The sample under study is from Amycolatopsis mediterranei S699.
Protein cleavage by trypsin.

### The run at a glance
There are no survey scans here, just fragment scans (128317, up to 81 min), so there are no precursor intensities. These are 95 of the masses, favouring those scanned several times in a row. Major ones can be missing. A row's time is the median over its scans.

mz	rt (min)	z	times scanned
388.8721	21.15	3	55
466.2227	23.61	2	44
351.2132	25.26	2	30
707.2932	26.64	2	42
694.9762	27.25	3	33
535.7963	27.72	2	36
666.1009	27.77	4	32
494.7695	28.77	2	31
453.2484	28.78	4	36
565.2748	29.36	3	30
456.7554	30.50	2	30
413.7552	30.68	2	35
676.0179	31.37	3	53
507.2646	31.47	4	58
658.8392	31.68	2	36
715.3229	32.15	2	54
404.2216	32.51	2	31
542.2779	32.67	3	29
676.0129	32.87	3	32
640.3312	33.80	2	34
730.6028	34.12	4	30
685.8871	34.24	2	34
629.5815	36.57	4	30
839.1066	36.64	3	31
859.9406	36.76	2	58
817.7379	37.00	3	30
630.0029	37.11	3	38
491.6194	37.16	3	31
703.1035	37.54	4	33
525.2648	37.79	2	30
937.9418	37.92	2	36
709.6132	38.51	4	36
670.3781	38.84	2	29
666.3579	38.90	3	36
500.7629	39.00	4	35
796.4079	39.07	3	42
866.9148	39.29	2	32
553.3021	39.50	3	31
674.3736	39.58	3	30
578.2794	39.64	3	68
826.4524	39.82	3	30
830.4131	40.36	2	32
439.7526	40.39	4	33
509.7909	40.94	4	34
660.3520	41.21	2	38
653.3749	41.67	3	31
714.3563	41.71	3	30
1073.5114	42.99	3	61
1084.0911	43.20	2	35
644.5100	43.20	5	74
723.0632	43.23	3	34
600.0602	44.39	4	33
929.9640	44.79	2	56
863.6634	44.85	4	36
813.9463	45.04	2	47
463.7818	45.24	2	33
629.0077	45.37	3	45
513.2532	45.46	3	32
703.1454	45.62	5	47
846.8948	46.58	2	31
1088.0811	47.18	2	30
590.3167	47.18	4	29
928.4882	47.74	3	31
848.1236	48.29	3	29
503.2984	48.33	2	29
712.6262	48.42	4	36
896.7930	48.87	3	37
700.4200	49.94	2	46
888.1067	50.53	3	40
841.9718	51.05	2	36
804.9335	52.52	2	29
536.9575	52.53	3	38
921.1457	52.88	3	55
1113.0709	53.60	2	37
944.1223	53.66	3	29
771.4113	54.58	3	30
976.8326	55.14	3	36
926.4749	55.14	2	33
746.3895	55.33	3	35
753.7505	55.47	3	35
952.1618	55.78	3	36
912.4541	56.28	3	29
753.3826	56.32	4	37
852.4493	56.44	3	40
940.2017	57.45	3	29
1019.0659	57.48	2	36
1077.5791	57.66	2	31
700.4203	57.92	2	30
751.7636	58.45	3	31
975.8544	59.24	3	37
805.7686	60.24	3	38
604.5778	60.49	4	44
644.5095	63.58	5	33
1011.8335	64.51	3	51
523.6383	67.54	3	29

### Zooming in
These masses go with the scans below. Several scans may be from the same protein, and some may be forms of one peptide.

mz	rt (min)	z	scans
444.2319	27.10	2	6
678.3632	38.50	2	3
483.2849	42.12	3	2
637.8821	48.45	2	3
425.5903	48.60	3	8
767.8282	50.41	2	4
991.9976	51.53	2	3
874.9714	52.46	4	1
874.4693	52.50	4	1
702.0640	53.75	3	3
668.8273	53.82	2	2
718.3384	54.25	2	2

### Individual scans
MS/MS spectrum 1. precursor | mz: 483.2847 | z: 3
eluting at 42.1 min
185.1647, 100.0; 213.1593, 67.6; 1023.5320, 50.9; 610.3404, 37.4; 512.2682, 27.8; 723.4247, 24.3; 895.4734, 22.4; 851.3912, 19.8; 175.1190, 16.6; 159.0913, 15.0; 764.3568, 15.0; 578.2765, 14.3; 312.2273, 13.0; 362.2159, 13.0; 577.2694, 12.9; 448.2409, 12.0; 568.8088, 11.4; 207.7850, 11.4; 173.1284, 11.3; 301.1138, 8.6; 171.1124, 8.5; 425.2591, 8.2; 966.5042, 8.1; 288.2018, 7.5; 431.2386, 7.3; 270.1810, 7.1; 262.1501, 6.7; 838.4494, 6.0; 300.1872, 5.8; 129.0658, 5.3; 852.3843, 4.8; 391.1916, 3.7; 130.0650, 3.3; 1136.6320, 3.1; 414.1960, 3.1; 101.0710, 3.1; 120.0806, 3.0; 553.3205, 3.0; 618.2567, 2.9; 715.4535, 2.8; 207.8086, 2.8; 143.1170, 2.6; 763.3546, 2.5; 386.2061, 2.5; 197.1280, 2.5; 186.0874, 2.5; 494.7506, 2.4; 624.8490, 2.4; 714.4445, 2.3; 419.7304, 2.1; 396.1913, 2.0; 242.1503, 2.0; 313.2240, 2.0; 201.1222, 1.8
Annotation: immonium Q at 101.0710, internal GA at 129.0658, internal IG-CO at 143.1170, internal IG at 171.1124, y1 at 175.1190, a2 at 185.1647, internal GQ at 186.0874, b2 at 213.1593, internal IGA at 242.1503, internal VIG at 270.1810, y2 at 288.2018, internal GAGD at 301.1138, b3 at 312.2273, y6(2+) at 362.2159, internal DLGQ at 414.1960, y7(2+) at 419.7304, y3 at 425.2591, y8(2+) at 448.2409, y10(2+) at 512.2682, y4 at 553.3205, y11(2+) at 568.8088, y5 at 610.3404, y6 at 723.4247, y7 at 838.4494, y8 at 895.4734, y9 at 966.5042, y10 at 1023.5320
Proposed peptide: VLVIGAGDLGQHLR (99%)
Source protein: Phosphoglycerate dehydrogenase (RAM_08540, A0A9R0U729)

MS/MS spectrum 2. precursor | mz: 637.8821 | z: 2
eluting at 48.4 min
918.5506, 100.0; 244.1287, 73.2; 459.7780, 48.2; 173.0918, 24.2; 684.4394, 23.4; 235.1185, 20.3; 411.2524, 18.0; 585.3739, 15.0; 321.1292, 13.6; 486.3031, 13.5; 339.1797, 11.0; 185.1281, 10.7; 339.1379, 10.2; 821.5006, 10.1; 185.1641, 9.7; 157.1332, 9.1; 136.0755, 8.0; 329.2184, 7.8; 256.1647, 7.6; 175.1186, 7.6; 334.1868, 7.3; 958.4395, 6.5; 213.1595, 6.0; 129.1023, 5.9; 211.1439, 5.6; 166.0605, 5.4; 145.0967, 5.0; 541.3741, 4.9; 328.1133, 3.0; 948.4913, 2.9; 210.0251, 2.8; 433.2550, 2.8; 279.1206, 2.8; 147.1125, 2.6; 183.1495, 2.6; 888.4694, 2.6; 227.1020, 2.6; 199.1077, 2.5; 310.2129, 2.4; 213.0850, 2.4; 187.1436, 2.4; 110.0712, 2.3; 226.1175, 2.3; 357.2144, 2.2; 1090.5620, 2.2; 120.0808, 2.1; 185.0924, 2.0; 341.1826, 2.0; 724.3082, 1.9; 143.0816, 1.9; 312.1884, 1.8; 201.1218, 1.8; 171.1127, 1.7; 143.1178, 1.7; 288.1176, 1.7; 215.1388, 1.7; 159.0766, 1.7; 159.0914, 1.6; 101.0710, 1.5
Annotation: immonium H at 110.0712, internal AA at 143.0816, a2 at 145.0967, internal AI-CO at 157.1332, internal PT-CO at 171.1127, b2 at 173.0918, y1 at 175.1186, internal IP-CO at 183.1495, internal AI at 185.1281, internal TL-CO at 187.1436, internal PT at 199.1077, internal IP at 211.1439, internal TL at 215.1388, b3-H2O at 226.1175, internal PH at 235.1185, b3 at 244.1287, internal AAI at 256.1647, a4 at 329.2184, internal PHV at 334.1868, b4 at 357.2144, y7(2+) at 411.2524, internal PHVV at 433.2550, y8(2+) at 459.7780, y4 at 486.3031, y5 at 585.3739, y6 at 684.4394, y7 at 821.5006, y8 at 918.5506
Proposed peptide: TAAIPHVVPTLR (99%)
Source protein: Anti-sigma factor (RAM_01465, A0A9R0U5R9)

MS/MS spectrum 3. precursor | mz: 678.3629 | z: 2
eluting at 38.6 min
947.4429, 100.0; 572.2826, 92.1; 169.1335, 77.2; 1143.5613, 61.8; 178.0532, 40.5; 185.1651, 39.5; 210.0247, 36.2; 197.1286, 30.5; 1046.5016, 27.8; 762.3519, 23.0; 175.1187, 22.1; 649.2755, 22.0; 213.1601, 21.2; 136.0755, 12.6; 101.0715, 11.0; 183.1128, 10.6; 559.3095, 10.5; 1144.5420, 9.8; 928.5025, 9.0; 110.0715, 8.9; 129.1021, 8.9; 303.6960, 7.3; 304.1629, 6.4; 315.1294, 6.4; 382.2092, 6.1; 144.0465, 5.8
Annotation: immonium Q at 101.0715, internal PV-CO at 169.1335, y1 at 175.1187, a2 at 185.1651, internal PV at 197.1286, b2 at 213.1601, y2 at 304.1629, internal PVGQ at 382.2092, y10(2+) at 572.2826, y5 at 649.2755, y6 at 762.3519, y8 at 947.4429, y9 at 1046.5016, y10 at 1143.5613
Proposed peptide: VLPVGQLTDEER (99%)
Source protein: HTH cro/C1-type domain-containing protein (RAM_34620, A0A9R0P3A5)

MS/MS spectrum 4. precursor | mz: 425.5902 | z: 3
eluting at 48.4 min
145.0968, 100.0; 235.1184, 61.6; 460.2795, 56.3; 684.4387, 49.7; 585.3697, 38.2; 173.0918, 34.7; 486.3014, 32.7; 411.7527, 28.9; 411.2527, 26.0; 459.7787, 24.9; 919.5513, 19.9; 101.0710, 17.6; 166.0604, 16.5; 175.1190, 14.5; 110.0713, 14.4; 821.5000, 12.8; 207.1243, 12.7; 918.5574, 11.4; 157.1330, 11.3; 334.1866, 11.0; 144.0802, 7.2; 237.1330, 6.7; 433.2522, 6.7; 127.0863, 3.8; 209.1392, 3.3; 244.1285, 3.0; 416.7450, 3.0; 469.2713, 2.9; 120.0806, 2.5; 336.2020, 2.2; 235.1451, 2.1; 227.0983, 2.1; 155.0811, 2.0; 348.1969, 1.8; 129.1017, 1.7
Same neutral mass as scan 2, in a different charge state and at about the same time. Shared peaks include that scan's y1, y4, y5, y6, y7, y7(2+), y8 and y8(2+).
Annotation: immonium H at 110.0713, a2 at 145.0968, b2-H2O at 155.0811, b2 at 173.0918, y1 at 175.1190, internal PH-CO at 207.1243, internal HV-CO at 209.1392, internal PH at 235.1184, y4-NH3(2+) at 235.1451, internal HV at 237.1330, b3 at 244.1285, internal PHV at 334.1866, internal HVV at 336.2020, y7(2+) at 411.2527, internal PHVV at 433.2522, y8(2+) at 459.7787, y4-NH3 at 469.2713, y4 at 486.3014, y5 at 585.3697, y6 at 684.4387, y7 at 821.5000, y8 at 918.5574
Proposed peptide: TAAIPHVVPTLR (99%)
Source protein: Anti-sigma factor (RAM_01465, A0A9R0U5R9)

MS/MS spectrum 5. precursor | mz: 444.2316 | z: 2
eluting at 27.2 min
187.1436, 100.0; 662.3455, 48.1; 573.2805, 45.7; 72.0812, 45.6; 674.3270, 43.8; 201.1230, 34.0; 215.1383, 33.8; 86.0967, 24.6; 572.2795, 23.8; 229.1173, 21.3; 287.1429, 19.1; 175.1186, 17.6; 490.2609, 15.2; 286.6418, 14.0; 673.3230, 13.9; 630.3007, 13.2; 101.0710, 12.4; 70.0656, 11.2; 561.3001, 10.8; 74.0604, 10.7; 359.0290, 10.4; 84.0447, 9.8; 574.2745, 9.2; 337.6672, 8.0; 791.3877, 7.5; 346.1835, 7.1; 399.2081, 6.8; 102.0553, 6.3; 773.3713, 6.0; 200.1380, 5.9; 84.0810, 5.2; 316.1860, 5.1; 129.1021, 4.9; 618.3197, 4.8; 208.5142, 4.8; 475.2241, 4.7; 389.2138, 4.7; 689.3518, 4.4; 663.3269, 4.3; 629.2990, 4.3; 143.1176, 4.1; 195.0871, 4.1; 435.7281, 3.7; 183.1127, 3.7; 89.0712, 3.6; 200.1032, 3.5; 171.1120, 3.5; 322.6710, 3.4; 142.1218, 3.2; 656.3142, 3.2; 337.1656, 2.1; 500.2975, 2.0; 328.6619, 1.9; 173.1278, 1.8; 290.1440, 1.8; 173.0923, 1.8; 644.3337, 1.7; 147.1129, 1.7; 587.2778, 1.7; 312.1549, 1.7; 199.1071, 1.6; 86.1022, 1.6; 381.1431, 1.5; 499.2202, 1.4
Annotation: immonium P at 70.0656, a1 at 74.0604, immonium E-H2O at 84.0447, immonium L/I at 86.0967, immonium E at 102.0553, y1 at 175.1186, a2 at 187.1436, b2 at 215.1383, y5(2+) at 286.6418, b3 at 316.1860, y6(2+) at 337.1656, y3 at 346.1835, y4 at 475.2241, y5 at 572.2795, y6 at 673.3230
Proposed peptide: TITPENGR (99%)
Source protein: Anti-sigma factor (RAM_01465, A0A9R0U5R9)

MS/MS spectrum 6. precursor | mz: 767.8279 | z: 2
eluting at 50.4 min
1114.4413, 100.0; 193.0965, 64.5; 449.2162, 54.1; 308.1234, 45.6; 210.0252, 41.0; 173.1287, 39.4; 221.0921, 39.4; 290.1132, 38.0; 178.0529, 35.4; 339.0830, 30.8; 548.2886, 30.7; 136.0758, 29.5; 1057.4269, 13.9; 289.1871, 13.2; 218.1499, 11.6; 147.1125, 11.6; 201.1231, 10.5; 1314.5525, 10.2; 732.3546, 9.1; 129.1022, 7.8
Annotation: no ion series assigned
Proposed peptide: unidentified

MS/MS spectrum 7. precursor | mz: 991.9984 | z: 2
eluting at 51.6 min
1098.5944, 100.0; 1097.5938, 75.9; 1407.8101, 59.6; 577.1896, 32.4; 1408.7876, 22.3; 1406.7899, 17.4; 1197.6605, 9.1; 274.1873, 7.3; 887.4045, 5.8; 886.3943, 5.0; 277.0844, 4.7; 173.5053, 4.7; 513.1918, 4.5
Annotation: y2 at 274.1873, b2 at 277.0844, b5-CH4SO at 513.1918, b5 at 577.1896, b8 at 886.3943, y10 at 1097.5938, y10 isotope at 1098.5944, y13 at 1406.7899
Proposed peptide: M[+15.9949]EDNAPLVPEGAQVIEVR (60%)
Source protein: Anti-sigma factor (RAM_01465, A0A9R0U5R9), if the peptide is right

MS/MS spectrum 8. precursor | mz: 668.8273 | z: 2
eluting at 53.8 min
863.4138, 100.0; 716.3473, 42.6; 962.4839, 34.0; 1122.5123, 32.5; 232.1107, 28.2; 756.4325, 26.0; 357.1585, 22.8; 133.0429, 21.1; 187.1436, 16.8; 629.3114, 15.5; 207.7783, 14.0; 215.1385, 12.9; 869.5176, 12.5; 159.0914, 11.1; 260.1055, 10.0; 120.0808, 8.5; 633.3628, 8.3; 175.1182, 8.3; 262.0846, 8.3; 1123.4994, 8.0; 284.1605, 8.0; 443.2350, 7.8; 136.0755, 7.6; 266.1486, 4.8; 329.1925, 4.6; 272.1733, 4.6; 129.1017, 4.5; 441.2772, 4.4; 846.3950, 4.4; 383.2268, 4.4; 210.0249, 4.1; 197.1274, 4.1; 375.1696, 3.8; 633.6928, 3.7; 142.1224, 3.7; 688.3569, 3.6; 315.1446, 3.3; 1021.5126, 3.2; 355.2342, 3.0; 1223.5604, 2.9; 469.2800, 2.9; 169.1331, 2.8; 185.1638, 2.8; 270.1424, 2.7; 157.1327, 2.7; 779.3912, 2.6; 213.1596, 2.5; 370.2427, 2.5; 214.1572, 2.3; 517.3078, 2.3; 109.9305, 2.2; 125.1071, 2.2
Annotation: immonium F at 120.0808, immonium C(cam) at 133.0429, immonium W at 159.0914, y1 at 175.1182, a2 at 187.1436, b2-H2O at 197.1274, b2 at 215.1385, internal C[+57.0215]V-CO at 232.1107, internal C[+57.0215]V at 260.1055, internal TC[+57.0215] at 262.0846, y2 at 272.1733, y3 at 329.1925, b3-H2O at 357.1585, b3 at 375.1696, y4 at 443.2350, y5 at 629.3114, y6 at 716.3473, y7-NH3 at 846.3950, y7 at 863.4138, y8 at 962.4839, y9 at 1122.5123, y10 at 1223.5604
Proposed peptide: LTC[+57.0215]VFSWNGPR (99%)
Source protein: Anti-sigma factor (RAM_01465, A0A9R0U5R9)

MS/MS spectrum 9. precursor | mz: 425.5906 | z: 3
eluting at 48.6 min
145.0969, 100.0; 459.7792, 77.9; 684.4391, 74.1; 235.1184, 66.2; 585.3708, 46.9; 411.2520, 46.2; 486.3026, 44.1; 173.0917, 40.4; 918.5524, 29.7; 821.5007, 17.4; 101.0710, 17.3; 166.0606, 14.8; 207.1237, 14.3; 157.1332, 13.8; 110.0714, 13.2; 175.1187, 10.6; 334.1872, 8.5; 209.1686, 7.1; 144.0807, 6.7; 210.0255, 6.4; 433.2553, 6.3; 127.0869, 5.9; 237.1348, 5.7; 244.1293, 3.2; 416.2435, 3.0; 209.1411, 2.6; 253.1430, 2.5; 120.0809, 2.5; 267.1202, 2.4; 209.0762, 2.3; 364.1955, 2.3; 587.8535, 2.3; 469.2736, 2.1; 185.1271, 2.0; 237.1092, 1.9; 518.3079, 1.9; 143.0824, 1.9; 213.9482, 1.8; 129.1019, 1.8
The same neutral mass as scan 2, in a different charge state and at about the same time. The peaks in common include scan 2's y1, y4, y5, y6, y7, y7(2+), y8 and y8(2+).
Annotation: immonium H at 110.0714, internal AA at 143.0824, a2 at 145.0969, internal AI-CO at 157.1332, b2 at 173.0917, y1 at 175.1187, internal AI at 185.1271, internal PH-CO at 207.1237, internal HV-CO at 209.1411, internal PH at 235.1184, internal HV at 237.1348, b3 at 244.1293, internal PHV at 334.1872, y7(2+) at 411.2520, internal PHVV at 433.2553, y8(2+) at 459.7792, y4-NH3 at 469.2736, y4 at 486.3026, y5 at 585.3708, y6 at 684.4391, y7 at 821.5007, y8 at 918.5524
Proposed peptide: TAAIPHVVPTLR (99%)
Source protein: Anti-sigma factor (RAM_01465, A0A9R0U5R9)

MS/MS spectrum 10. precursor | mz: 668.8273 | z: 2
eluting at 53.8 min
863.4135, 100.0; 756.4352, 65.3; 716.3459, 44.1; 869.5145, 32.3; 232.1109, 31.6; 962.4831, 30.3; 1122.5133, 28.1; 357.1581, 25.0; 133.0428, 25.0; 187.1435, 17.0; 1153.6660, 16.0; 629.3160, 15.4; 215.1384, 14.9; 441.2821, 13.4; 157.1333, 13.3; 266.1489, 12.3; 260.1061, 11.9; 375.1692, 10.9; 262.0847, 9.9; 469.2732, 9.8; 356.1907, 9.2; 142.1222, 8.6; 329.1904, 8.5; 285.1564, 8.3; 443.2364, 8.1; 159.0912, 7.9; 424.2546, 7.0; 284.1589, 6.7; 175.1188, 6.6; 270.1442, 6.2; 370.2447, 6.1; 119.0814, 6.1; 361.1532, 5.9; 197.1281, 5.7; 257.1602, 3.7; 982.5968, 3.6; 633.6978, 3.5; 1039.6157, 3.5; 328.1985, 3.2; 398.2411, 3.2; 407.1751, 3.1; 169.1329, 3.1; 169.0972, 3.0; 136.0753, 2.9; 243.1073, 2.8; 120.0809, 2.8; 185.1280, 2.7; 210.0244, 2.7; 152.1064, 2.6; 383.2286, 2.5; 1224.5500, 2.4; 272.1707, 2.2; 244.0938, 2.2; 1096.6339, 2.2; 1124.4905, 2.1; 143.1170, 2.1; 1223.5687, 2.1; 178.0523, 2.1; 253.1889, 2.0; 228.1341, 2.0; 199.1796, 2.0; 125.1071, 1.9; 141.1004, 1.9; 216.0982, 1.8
The same precursor as scan 8 and at about the same time. Shared peaks include that scan's y3, y4, y5, y6, y7, y8, y9 and y10.
Annotation: immonium F at 120.0809, immonium C(cam) at 133.0428, immonium W at 159.0912, y1 at 175.1188, a2 at 187.1435, b2-H2O at 197.1281, b2 at 215.1384, internal C[+57.0215]V-CO at 232.1109, internal C[+57.0215]V at 260.1061, internal TC[+57.0215] at 262.0847, y2 at 272.1707, y3 at 329.1904, b3-H2O at 357.1581, internal TC[+57.0215]V at 361.1532, b3 at 375.1692, internal C[+57.0215]VF at 407.1751, y4 at 443.2364, y5 at 629.3160, y6 at 716.3459, y7 at 863.4135, y8 at 962.4831, y9 at 1122.5133, y10 at 1223.5687
Proposed peptide: LTC[+57.0215]VFSWNGPR (99%)
Source protein: Anti-sigma factor (RAM_01465, A0A9R0U5R9)
Apparently also in the isolation window: ALGGGILPVSAVAGR, 2+, precursor 669.40. Ions: b2 at 185.1280, b5 at 356.1907, b6 at 469.2732, y8 at 756.4352, y9 at 869.5145, y10 at 982.5968, y13 at 1153.6660

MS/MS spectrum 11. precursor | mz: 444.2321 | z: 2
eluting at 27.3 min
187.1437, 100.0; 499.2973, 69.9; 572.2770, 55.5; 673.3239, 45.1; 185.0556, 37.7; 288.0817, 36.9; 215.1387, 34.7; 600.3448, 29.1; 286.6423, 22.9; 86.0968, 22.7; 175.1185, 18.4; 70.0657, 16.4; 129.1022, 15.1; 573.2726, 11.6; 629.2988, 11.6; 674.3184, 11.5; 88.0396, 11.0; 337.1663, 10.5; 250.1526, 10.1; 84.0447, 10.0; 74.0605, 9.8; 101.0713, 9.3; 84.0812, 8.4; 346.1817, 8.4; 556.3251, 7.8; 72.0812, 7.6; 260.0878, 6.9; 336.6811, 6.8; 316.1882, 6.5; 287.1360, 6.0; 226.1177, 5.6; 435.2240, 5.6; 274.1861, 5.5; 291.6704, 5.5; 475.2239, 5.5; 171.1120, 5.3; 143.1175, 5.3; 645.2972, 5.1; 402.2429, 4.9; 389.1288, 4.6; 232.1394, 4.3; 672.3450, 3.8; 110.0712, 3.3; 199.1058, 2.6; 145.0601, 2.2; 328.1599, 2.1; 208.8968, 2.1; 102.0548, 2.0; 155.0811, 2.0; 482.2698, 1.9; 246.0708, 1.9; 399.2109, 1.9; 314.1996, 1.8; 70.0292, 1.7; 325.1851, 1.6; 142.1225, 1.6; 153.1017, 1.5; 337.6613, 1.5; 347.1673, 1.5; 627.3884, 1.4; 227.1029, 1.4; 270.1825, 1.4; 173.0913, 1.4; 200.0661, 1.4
The same precursor as scan 5 and at about the same time. Recurring here: that scan's b3, y1, y3, y4, y5, y5(2+), y6 and y6(2+).
Annotation: immonium P at 70.0657, a1 at 74.0605, immonium E-H2O at 84.0447, immonium L/I at 86.0968, immonium E at 102.0548, internal TP-CO at 171.1120, y1 at 175.1185, a2 at 187.1437, internal TP at 199.1058, b2 at 215.1387, internal PE at 227.1029, y2 at 232.1394, y5(2+) at 286.6423, b3 at 316.1882, y6-H2O(2+) at 328.1599, y6(2+) at 337.1663, y3 at 346.1817, precursor-H2O(2+) at 435.2240, y4 at 475.2239, y5 at 572.2770, y6 at 673.3239
Proposed peptide: TITPENGR (99%)
Source protein: Anti-sigma factor (RAM_01465, A0A9R0U5R9)

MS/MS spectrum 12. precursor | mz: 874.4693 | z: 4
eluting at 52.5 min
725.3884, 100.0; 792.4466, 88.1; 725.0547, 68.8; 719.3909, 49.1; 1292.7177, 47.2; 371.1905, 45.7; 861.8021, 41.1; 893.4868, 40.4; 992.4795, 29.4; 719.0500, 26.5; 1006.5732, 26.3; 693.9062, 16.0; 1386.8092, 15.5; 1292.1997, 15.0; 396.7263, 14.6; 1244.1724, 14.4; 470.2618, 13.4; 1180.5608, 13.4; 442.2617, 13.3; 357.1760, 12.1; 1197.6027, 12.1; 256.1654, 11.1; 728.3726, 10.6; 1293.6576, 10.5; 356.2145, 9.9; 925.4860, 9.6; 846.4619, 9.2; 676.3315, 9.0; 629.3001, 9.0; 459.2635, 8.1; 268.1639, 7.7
Annotation: b3 at 256.1654, internal PGL at 268.1639, b4 at 371.1905, y8(2+) at 396.7263, a5 at 442.2617, y5 at 459.2635, b5 at 470.2618, internal PPPAEH at 629.3001, y14(2+) at 693.9062, y8 at 792.4466, y25(3+) at 861.8021, y9 at 893.4868, y10 at 1006.5732, y25(2+) at 1292.1997, y14 at 1386.8092
Proposed peptide: AALDVTDPEPPPAEHPLWTAPGLLLTPHVGGAVR (90%)
Source protein: Phosphoglycerate dehydrogenase (RAM_08540, A0A9R0U729)

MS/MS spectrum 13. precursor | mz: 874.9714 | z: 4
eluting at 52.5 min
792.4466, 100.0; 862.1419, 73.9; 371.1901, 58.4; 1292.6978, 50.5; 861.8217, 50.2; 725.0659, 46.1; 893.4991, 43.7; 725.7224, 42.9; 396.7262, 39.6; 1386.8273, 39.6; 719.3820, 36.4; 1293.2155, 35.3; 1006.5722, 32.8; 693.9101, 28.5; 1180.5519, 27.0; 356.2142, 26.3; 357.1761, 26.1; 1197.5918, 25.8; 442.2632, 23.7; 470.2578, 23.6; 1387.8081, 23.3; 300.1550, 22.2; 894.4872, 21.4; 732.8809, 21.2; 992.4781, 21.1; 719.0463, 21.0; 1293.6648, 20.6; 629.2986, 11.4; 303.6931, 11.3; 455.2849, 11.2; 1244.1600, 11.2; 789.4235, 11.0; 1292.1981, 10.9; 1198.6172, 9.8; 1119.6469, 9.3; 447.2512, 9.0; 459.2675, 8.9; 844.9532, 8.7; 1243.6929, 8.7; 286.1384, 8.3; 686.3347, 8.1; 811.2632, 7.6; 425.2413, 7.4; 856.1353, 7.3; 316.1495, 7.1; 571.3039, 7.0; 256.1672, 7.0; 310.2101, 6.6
Annotation: b3 at 256.1672, internal ALD at 300.1550, internal DVT at 316.1495, b4 at 371.1901, y8(2+) at 396.7262, a5 at 442.2632, y9(2+) at 447.2512, y5 at 459.2675, b5 at 470.2578, b6 at 571.3039, b7 at 686.3347, y14(2+) at 693.9101, y8 at 792.4466, y25(3+) at 861.8217, y9 at 893.4991, y10 at 1006.5722, y11 at 1119.6469, y24(2+) at 1243.6929, y25(2+) at 1292.1981, b25-H2O(2+) at 1292.6978, y14 at 1386.8273
Proposed peptide: AALDVTDPEPPPAEHPLWTAPGLLLTPHVGGAVR with an M+2 precursor (90%)
Source protein: Phosphoglycerate dehydrogenase (RAM_08540, A0A9R0U729)

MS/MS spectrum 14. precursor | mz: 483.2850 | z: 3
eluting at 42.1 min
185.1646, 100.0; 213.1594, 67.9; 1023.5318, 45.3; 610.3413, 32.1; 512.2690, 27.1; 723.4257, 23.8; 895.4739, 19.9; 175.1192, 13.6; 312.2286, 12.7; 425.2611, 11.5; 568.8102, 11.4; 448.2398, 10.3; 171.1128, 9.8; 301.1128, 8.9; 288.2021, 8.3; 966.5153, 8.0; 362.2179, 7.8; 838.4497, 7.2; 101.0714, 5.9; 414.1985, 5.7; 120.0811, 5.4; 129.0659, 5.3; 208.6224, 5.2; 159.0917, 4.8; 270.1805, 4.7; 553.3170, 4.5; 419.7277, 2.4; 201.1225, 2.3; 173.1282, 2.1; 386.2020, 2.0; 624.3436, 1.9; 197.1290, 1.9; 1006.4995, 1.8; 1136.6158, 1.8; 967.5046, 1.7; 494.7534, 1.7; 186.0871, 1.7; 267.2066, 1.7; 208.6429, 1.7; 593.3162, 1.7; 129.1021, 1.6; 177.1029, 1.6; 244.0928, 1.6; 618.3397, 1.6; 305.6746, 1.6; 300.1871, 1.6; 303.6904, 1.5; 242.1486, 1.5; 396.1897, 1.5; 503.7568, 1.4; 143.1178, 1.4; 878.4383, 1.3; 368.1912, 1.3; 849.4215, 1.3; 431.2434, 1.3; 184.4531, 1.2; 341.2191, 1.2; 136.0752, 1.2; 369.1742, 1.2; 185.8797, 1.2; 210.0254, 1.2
The same precursor as scan 1 and at about the same time. The peaks in common include that scan's y7, y7(2+), y8, y8(2+), y9, y10, y10(2+) and y11(2+).
Annotation: immonium Q at 101.0714, internal GA at 129.0659, internal IG-CO at 143.1178, internal IG at 171.1128, y1 at 175.1192, a2 at 185.1646, internal GQ at 186.0871, b2 at 213.1594, internal IGA at 242.1486, internal AGD at 244.0928, internal VIG at 270.1805, y2 at 288.2021, internal GAGD at 301.1128, y5(2+) at 305.6746, b3 at 312.2286, internal VIGA at 341.2191, y6(2+) at 362.2179, internal DLGQ at 414.1985, y7(2+) at 419.7277, y3 at 425.2611, y8(2+) at 448.2398, y10-NH3(2+) at 503.7568, y10(2+) at 512.2690, y4 at 553.3170, y11(2+) at 568.8102, y5-NH3 at 593.3162, y5 at 610.3413, y12(2+) at 618.3397, y6 at 723.4257, y7 at 838.4497, y8-NH3 at 878.4383, y8 at 895.4739, y9 at 966.5153, y10-NH3 at 1006.4995, y10 at 1023.5318, y11 at 1136.6158
Proposed peptide: VLVIGAGDLGQHLR (99%)
Source protein: Phosphoglycerate dehydrogenase (RAM_08540, A0A9R0U729)

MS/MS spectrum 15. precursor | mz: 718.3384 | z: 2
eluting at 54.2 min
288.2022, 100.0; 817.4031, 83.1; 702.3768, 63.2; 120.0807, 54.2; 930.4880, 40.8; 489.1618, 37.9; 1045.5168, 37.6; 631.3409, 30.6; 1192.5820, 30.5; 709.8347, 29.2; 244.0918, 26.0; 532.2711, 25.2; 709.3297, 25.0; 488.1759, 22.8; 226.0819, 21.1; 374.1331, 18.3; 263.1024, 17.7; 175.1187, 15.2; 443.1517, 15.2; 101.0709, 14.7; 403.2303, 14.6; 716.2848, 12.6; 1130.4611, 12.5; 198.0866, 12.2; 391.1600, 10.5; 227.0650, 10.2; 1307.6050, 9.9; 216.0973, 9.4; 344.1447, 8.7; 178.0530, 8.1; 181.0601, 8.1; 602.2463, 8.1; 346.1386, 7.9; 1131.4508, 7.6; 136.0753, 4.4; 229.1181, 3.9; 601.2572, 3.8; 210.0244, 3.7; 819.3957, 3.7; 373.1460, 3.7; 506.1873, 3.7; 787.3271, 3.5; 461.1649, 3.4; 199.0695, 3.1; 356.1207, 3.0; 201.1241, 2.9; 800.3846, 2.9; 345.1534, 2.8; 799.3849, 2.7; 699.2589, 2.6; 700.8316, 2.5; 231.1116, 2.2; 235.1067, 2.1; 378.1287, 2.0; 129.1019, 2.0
Annotation: a1 at 101.0709, immonium F at 120.0807, y1 at 175.1187, internal DL-CO at 201.1241, a2 at 216.0973, b2-H2O at 226.0819, b2-NH3 at 227.0650, internal DL at 229.1181, internal DF-CO at 235.1067, b2 at 244.0918, internal DF at 263.1024, y2 at 288.2022, internal DLD at 344.1447, b3-H2O at 373.1460, b3-NH3 at 374.1331, internal DFD at 378.1287, b3 at 391.1600, y3 at 403.2303, b4-H2O at 488.1759, b4-NH3 at 489.1618, b4 at 506.1873, y4 at 532.2711, b5-H2O at 601.2572, b5-NH3 at 602.2463, y5 at 631.3409, y6 at 702.3768, precursor-H2O(2+) at 709.3297, precursor-H2O(2+) isotope at 709.8347, b6-H2O at 716.2848, b7-H2O at 787.3271, y7-NH3 at 800.3846, y7 at 817.4031, y8 at 930.4880, y9 at 1045.5168, b10-H2O at 1130.4611, b10-NH3 at 1131.4508, y10 at 1192.5820, y11 at 1307.6050
Proposed peptide: QDFDLDAVEDLR (99%)
Source protein: Anti-sigma factor (RAM_01465, A0A9R0U5R9)

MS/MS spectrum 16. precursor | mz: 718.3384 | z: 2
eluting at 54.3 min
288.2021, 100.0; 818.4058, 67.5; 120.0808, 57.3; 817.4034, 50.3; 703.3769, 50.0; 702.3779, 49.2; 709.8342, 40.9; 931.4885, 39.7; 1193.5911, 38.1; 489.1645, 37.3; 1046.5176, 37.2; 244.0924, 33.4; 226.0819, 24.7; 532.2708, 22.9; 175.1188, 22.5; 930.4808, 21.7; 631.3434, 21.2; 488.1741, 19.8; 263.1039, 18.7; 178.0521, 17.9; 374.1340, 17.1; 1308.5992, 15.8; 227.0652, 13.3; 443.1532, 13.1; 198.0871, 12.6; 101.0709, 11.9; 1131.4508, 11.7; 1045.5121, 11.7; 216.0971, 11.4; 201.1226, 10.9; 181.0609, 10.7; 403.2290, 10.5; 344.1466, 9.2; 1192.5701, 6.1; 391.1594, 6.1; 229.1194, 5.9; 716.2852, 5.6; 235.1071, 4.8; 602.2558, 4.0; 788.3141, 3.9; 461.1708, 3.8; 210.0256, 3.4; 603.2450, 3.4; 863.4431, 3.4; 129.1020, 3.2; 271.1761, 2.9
The same precursor as scan 15 and at about the same time. The peaks in common include that scan's y3, y4, y5, y6, y7, y8, y9 and y10.
Annotation: a1 at 101.0709, immonium F at 120.0808, y1 at 175.1188, internal DL-CO at 201.1226, a2 at 216.0971, b2-H2O at 226.0819, b2-NH3 at 227.0652, internal DL at 229.1194, internal DF-CO at 235.1071, b2 at 244.0924, internal DF at 263.1039, y2-NH3 at 271.1761, y2 at 288.2021, internal DLD at 344.1466, b3-NH3 at 374.1340, b3 at 391.1594, y3 at 403.2290, b4-H2O at 488.1741, b4-NH3 at 489.1645, y4 at 532.2708, y5 at 631.3434, y6 at 702.3779, b6-H2O at 716.2852, b7-NH3 at 788.3141, y7 at 817.4034, y8 at 930.4808, y9 at 1045.5121, b10-NH3 at 1131.4508, y10 at 1192.5701
Proposed peptide: QDFDLDAVEDLR (99%)
Source protein: Anti-sigma factor (RAM_01465, A0A9R0U5R9)

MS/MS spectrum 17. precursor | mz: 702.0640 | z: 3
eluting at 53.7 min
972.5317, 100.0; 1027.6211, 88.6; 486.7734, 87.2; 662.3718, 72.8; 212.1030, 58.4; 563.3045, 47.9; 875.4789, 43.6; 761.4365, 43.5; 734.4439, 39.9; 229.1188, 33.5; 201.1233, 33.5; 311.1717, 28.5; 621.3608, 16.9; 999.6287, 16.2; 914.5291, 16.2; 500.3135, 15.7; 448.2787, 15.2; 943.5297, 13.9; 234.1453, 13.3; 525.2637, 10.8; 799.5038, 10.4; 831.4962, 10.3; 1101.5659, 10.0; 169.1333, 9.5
Annotation: no ion series assigned
Proposed peptide: none found

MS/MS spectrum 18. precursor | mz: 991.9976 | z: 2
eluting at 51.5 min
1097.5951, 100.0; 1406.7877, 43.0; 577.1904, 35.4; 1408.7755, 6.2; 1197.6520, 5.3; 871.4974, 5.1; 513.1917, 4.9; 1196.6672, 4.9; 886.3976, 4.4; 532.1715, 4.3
Annotation: b5-CH4SO at 513.1917, b5 at 577.1904, y8 at 871.4974, b8 at 886.3976, y10 at 1097.5951, y11 at 1196.6672, y13 at 1406.7877
Proposed peptide: M[+15.9949]EDNAPLVPEGAQVIEVR (60%)
Source protein: Anti-sigma factor (RAM_01465, A0A9R0U5R9), if the peptide is right

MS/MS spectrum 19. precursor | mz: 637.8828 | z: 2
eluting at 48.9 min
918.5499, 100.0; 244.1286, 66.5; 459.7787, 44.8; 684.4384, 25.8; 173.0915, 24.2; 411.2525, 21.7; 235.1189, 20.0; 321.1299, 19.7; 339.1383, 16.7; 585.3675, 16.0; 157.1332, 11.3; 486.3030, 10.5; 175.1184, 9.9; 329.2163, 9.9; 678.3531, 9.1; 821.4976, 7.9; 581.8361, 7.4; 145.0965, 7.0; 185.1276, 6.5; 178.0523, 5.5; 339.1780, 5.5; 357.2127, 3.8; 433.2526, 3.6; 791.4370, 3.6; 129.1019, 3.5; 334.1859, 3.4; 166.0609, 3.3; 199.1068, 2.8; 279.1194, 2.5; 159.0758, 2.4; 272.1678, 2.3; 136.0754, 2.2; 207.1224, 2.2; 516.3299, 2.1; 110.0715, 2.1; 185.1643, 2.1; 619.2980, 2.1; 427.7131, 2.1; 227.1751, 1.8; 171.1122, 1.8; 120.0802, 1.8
The same neutral mass as scan 9, at another charge and at about the same time. The peaks in common include that scan's y1, y4, y5, y6, y7, y7(2+), y8 and y8(2+).
Annotation: immonium H at 110.0715, a2 at 145.0965, internal AI-CO at 157.1332, internal PT-CO at 171.1122, b2 at 173.0915, y1 at 175.1184, internal AI at 185.1276, internal PT at 199.1068, internal PH-CO at 207.1224, internal PH at 235.1189, b3 at 244.1286, a4 at 329.2163, internal PHV at 334.1859, b4 at 357.2127, y7(2+) at 411.2525, internal PHVV at 433.2526, y8(2+) at 459.7787, y4 at 486.3030, y5 at 585.3675, y6 at 684.4384, y7 at 821.4976, y8 at 918.5499
Proposed peptide: TAAIPHVVPTLR (99%)
Source protein: Anti-sigma factor (RAM_01465, A0A9R0U5R9)

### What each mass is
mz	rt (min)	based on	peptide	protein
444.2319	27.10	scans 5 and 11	TITPENGR	Anti-sigma factor (A0A9R0U5R9)
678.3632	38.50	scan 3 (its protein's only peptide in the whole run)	VLPVGQLTDEER	HTH cro/C1-type domain-containing protein (A0A9R0P3A5) (rests on one peptide)
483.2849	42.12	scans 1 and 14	VLVIGAGDLGQHLR	Phosphoglycerate dehydrogenase (A0A9R0U729)
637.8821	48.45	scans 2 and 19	TAAIPHVVPTLR	Anti-sigma factor (A0A9R0U5R9)
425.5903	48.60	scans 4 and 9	TAAIPHVVPTLR	Anti-sigma factor (A0A9R0U5R9)
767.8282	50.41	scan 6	unlabelled	-
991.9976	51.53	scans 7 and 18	M[+15.9949]EDNAPLVPEGAQVIEVR (uncertain)	Anti-sigma factor (A0A9R0U5R9), if the peptide is right
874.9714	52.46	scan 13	AALDVTDPEPPPAEHPLWTAPGLLLTPHVGGAVR with an M+2 precursor	Phosphoglycerate dehydrogenase (A0A9R0U729)
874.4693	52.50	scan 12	AALDVTDPEPPPAEHPLWTAPGLLLTPHVGGAVR	Phosphoglycerate dehydrogenase (A0A9R0U729)
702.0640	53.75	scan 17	unlabelled	-
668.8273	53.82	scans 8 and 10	LTC[+57.0215]VFSWNGPR	Anti-sigma factor (A0A9R0U5R9)
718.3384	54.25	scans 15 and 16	QDFDLDAVEDLR	Anti-sigma factor (A0A9R0U5R9)

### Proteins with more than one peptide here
- Scans 1, 12, 13 and 14: 2 peptides of Phosphoglycerate dehydrogenase (RAM_08540, A0A9R0U729). These scans cover residues 135-148 and 238-271 of its 302 residues.
- Scans 2, 4, 5, 8, 9, 10, 11, 15, 16 and 19: 4 peptides of Anti-sigma factor (RAM_01465, A0A9R0U5R9). These scans cover residues 19-30, 40-51, 70-80 and 115-122 of its 138 residues. Scans 7 and 18 may belong here too.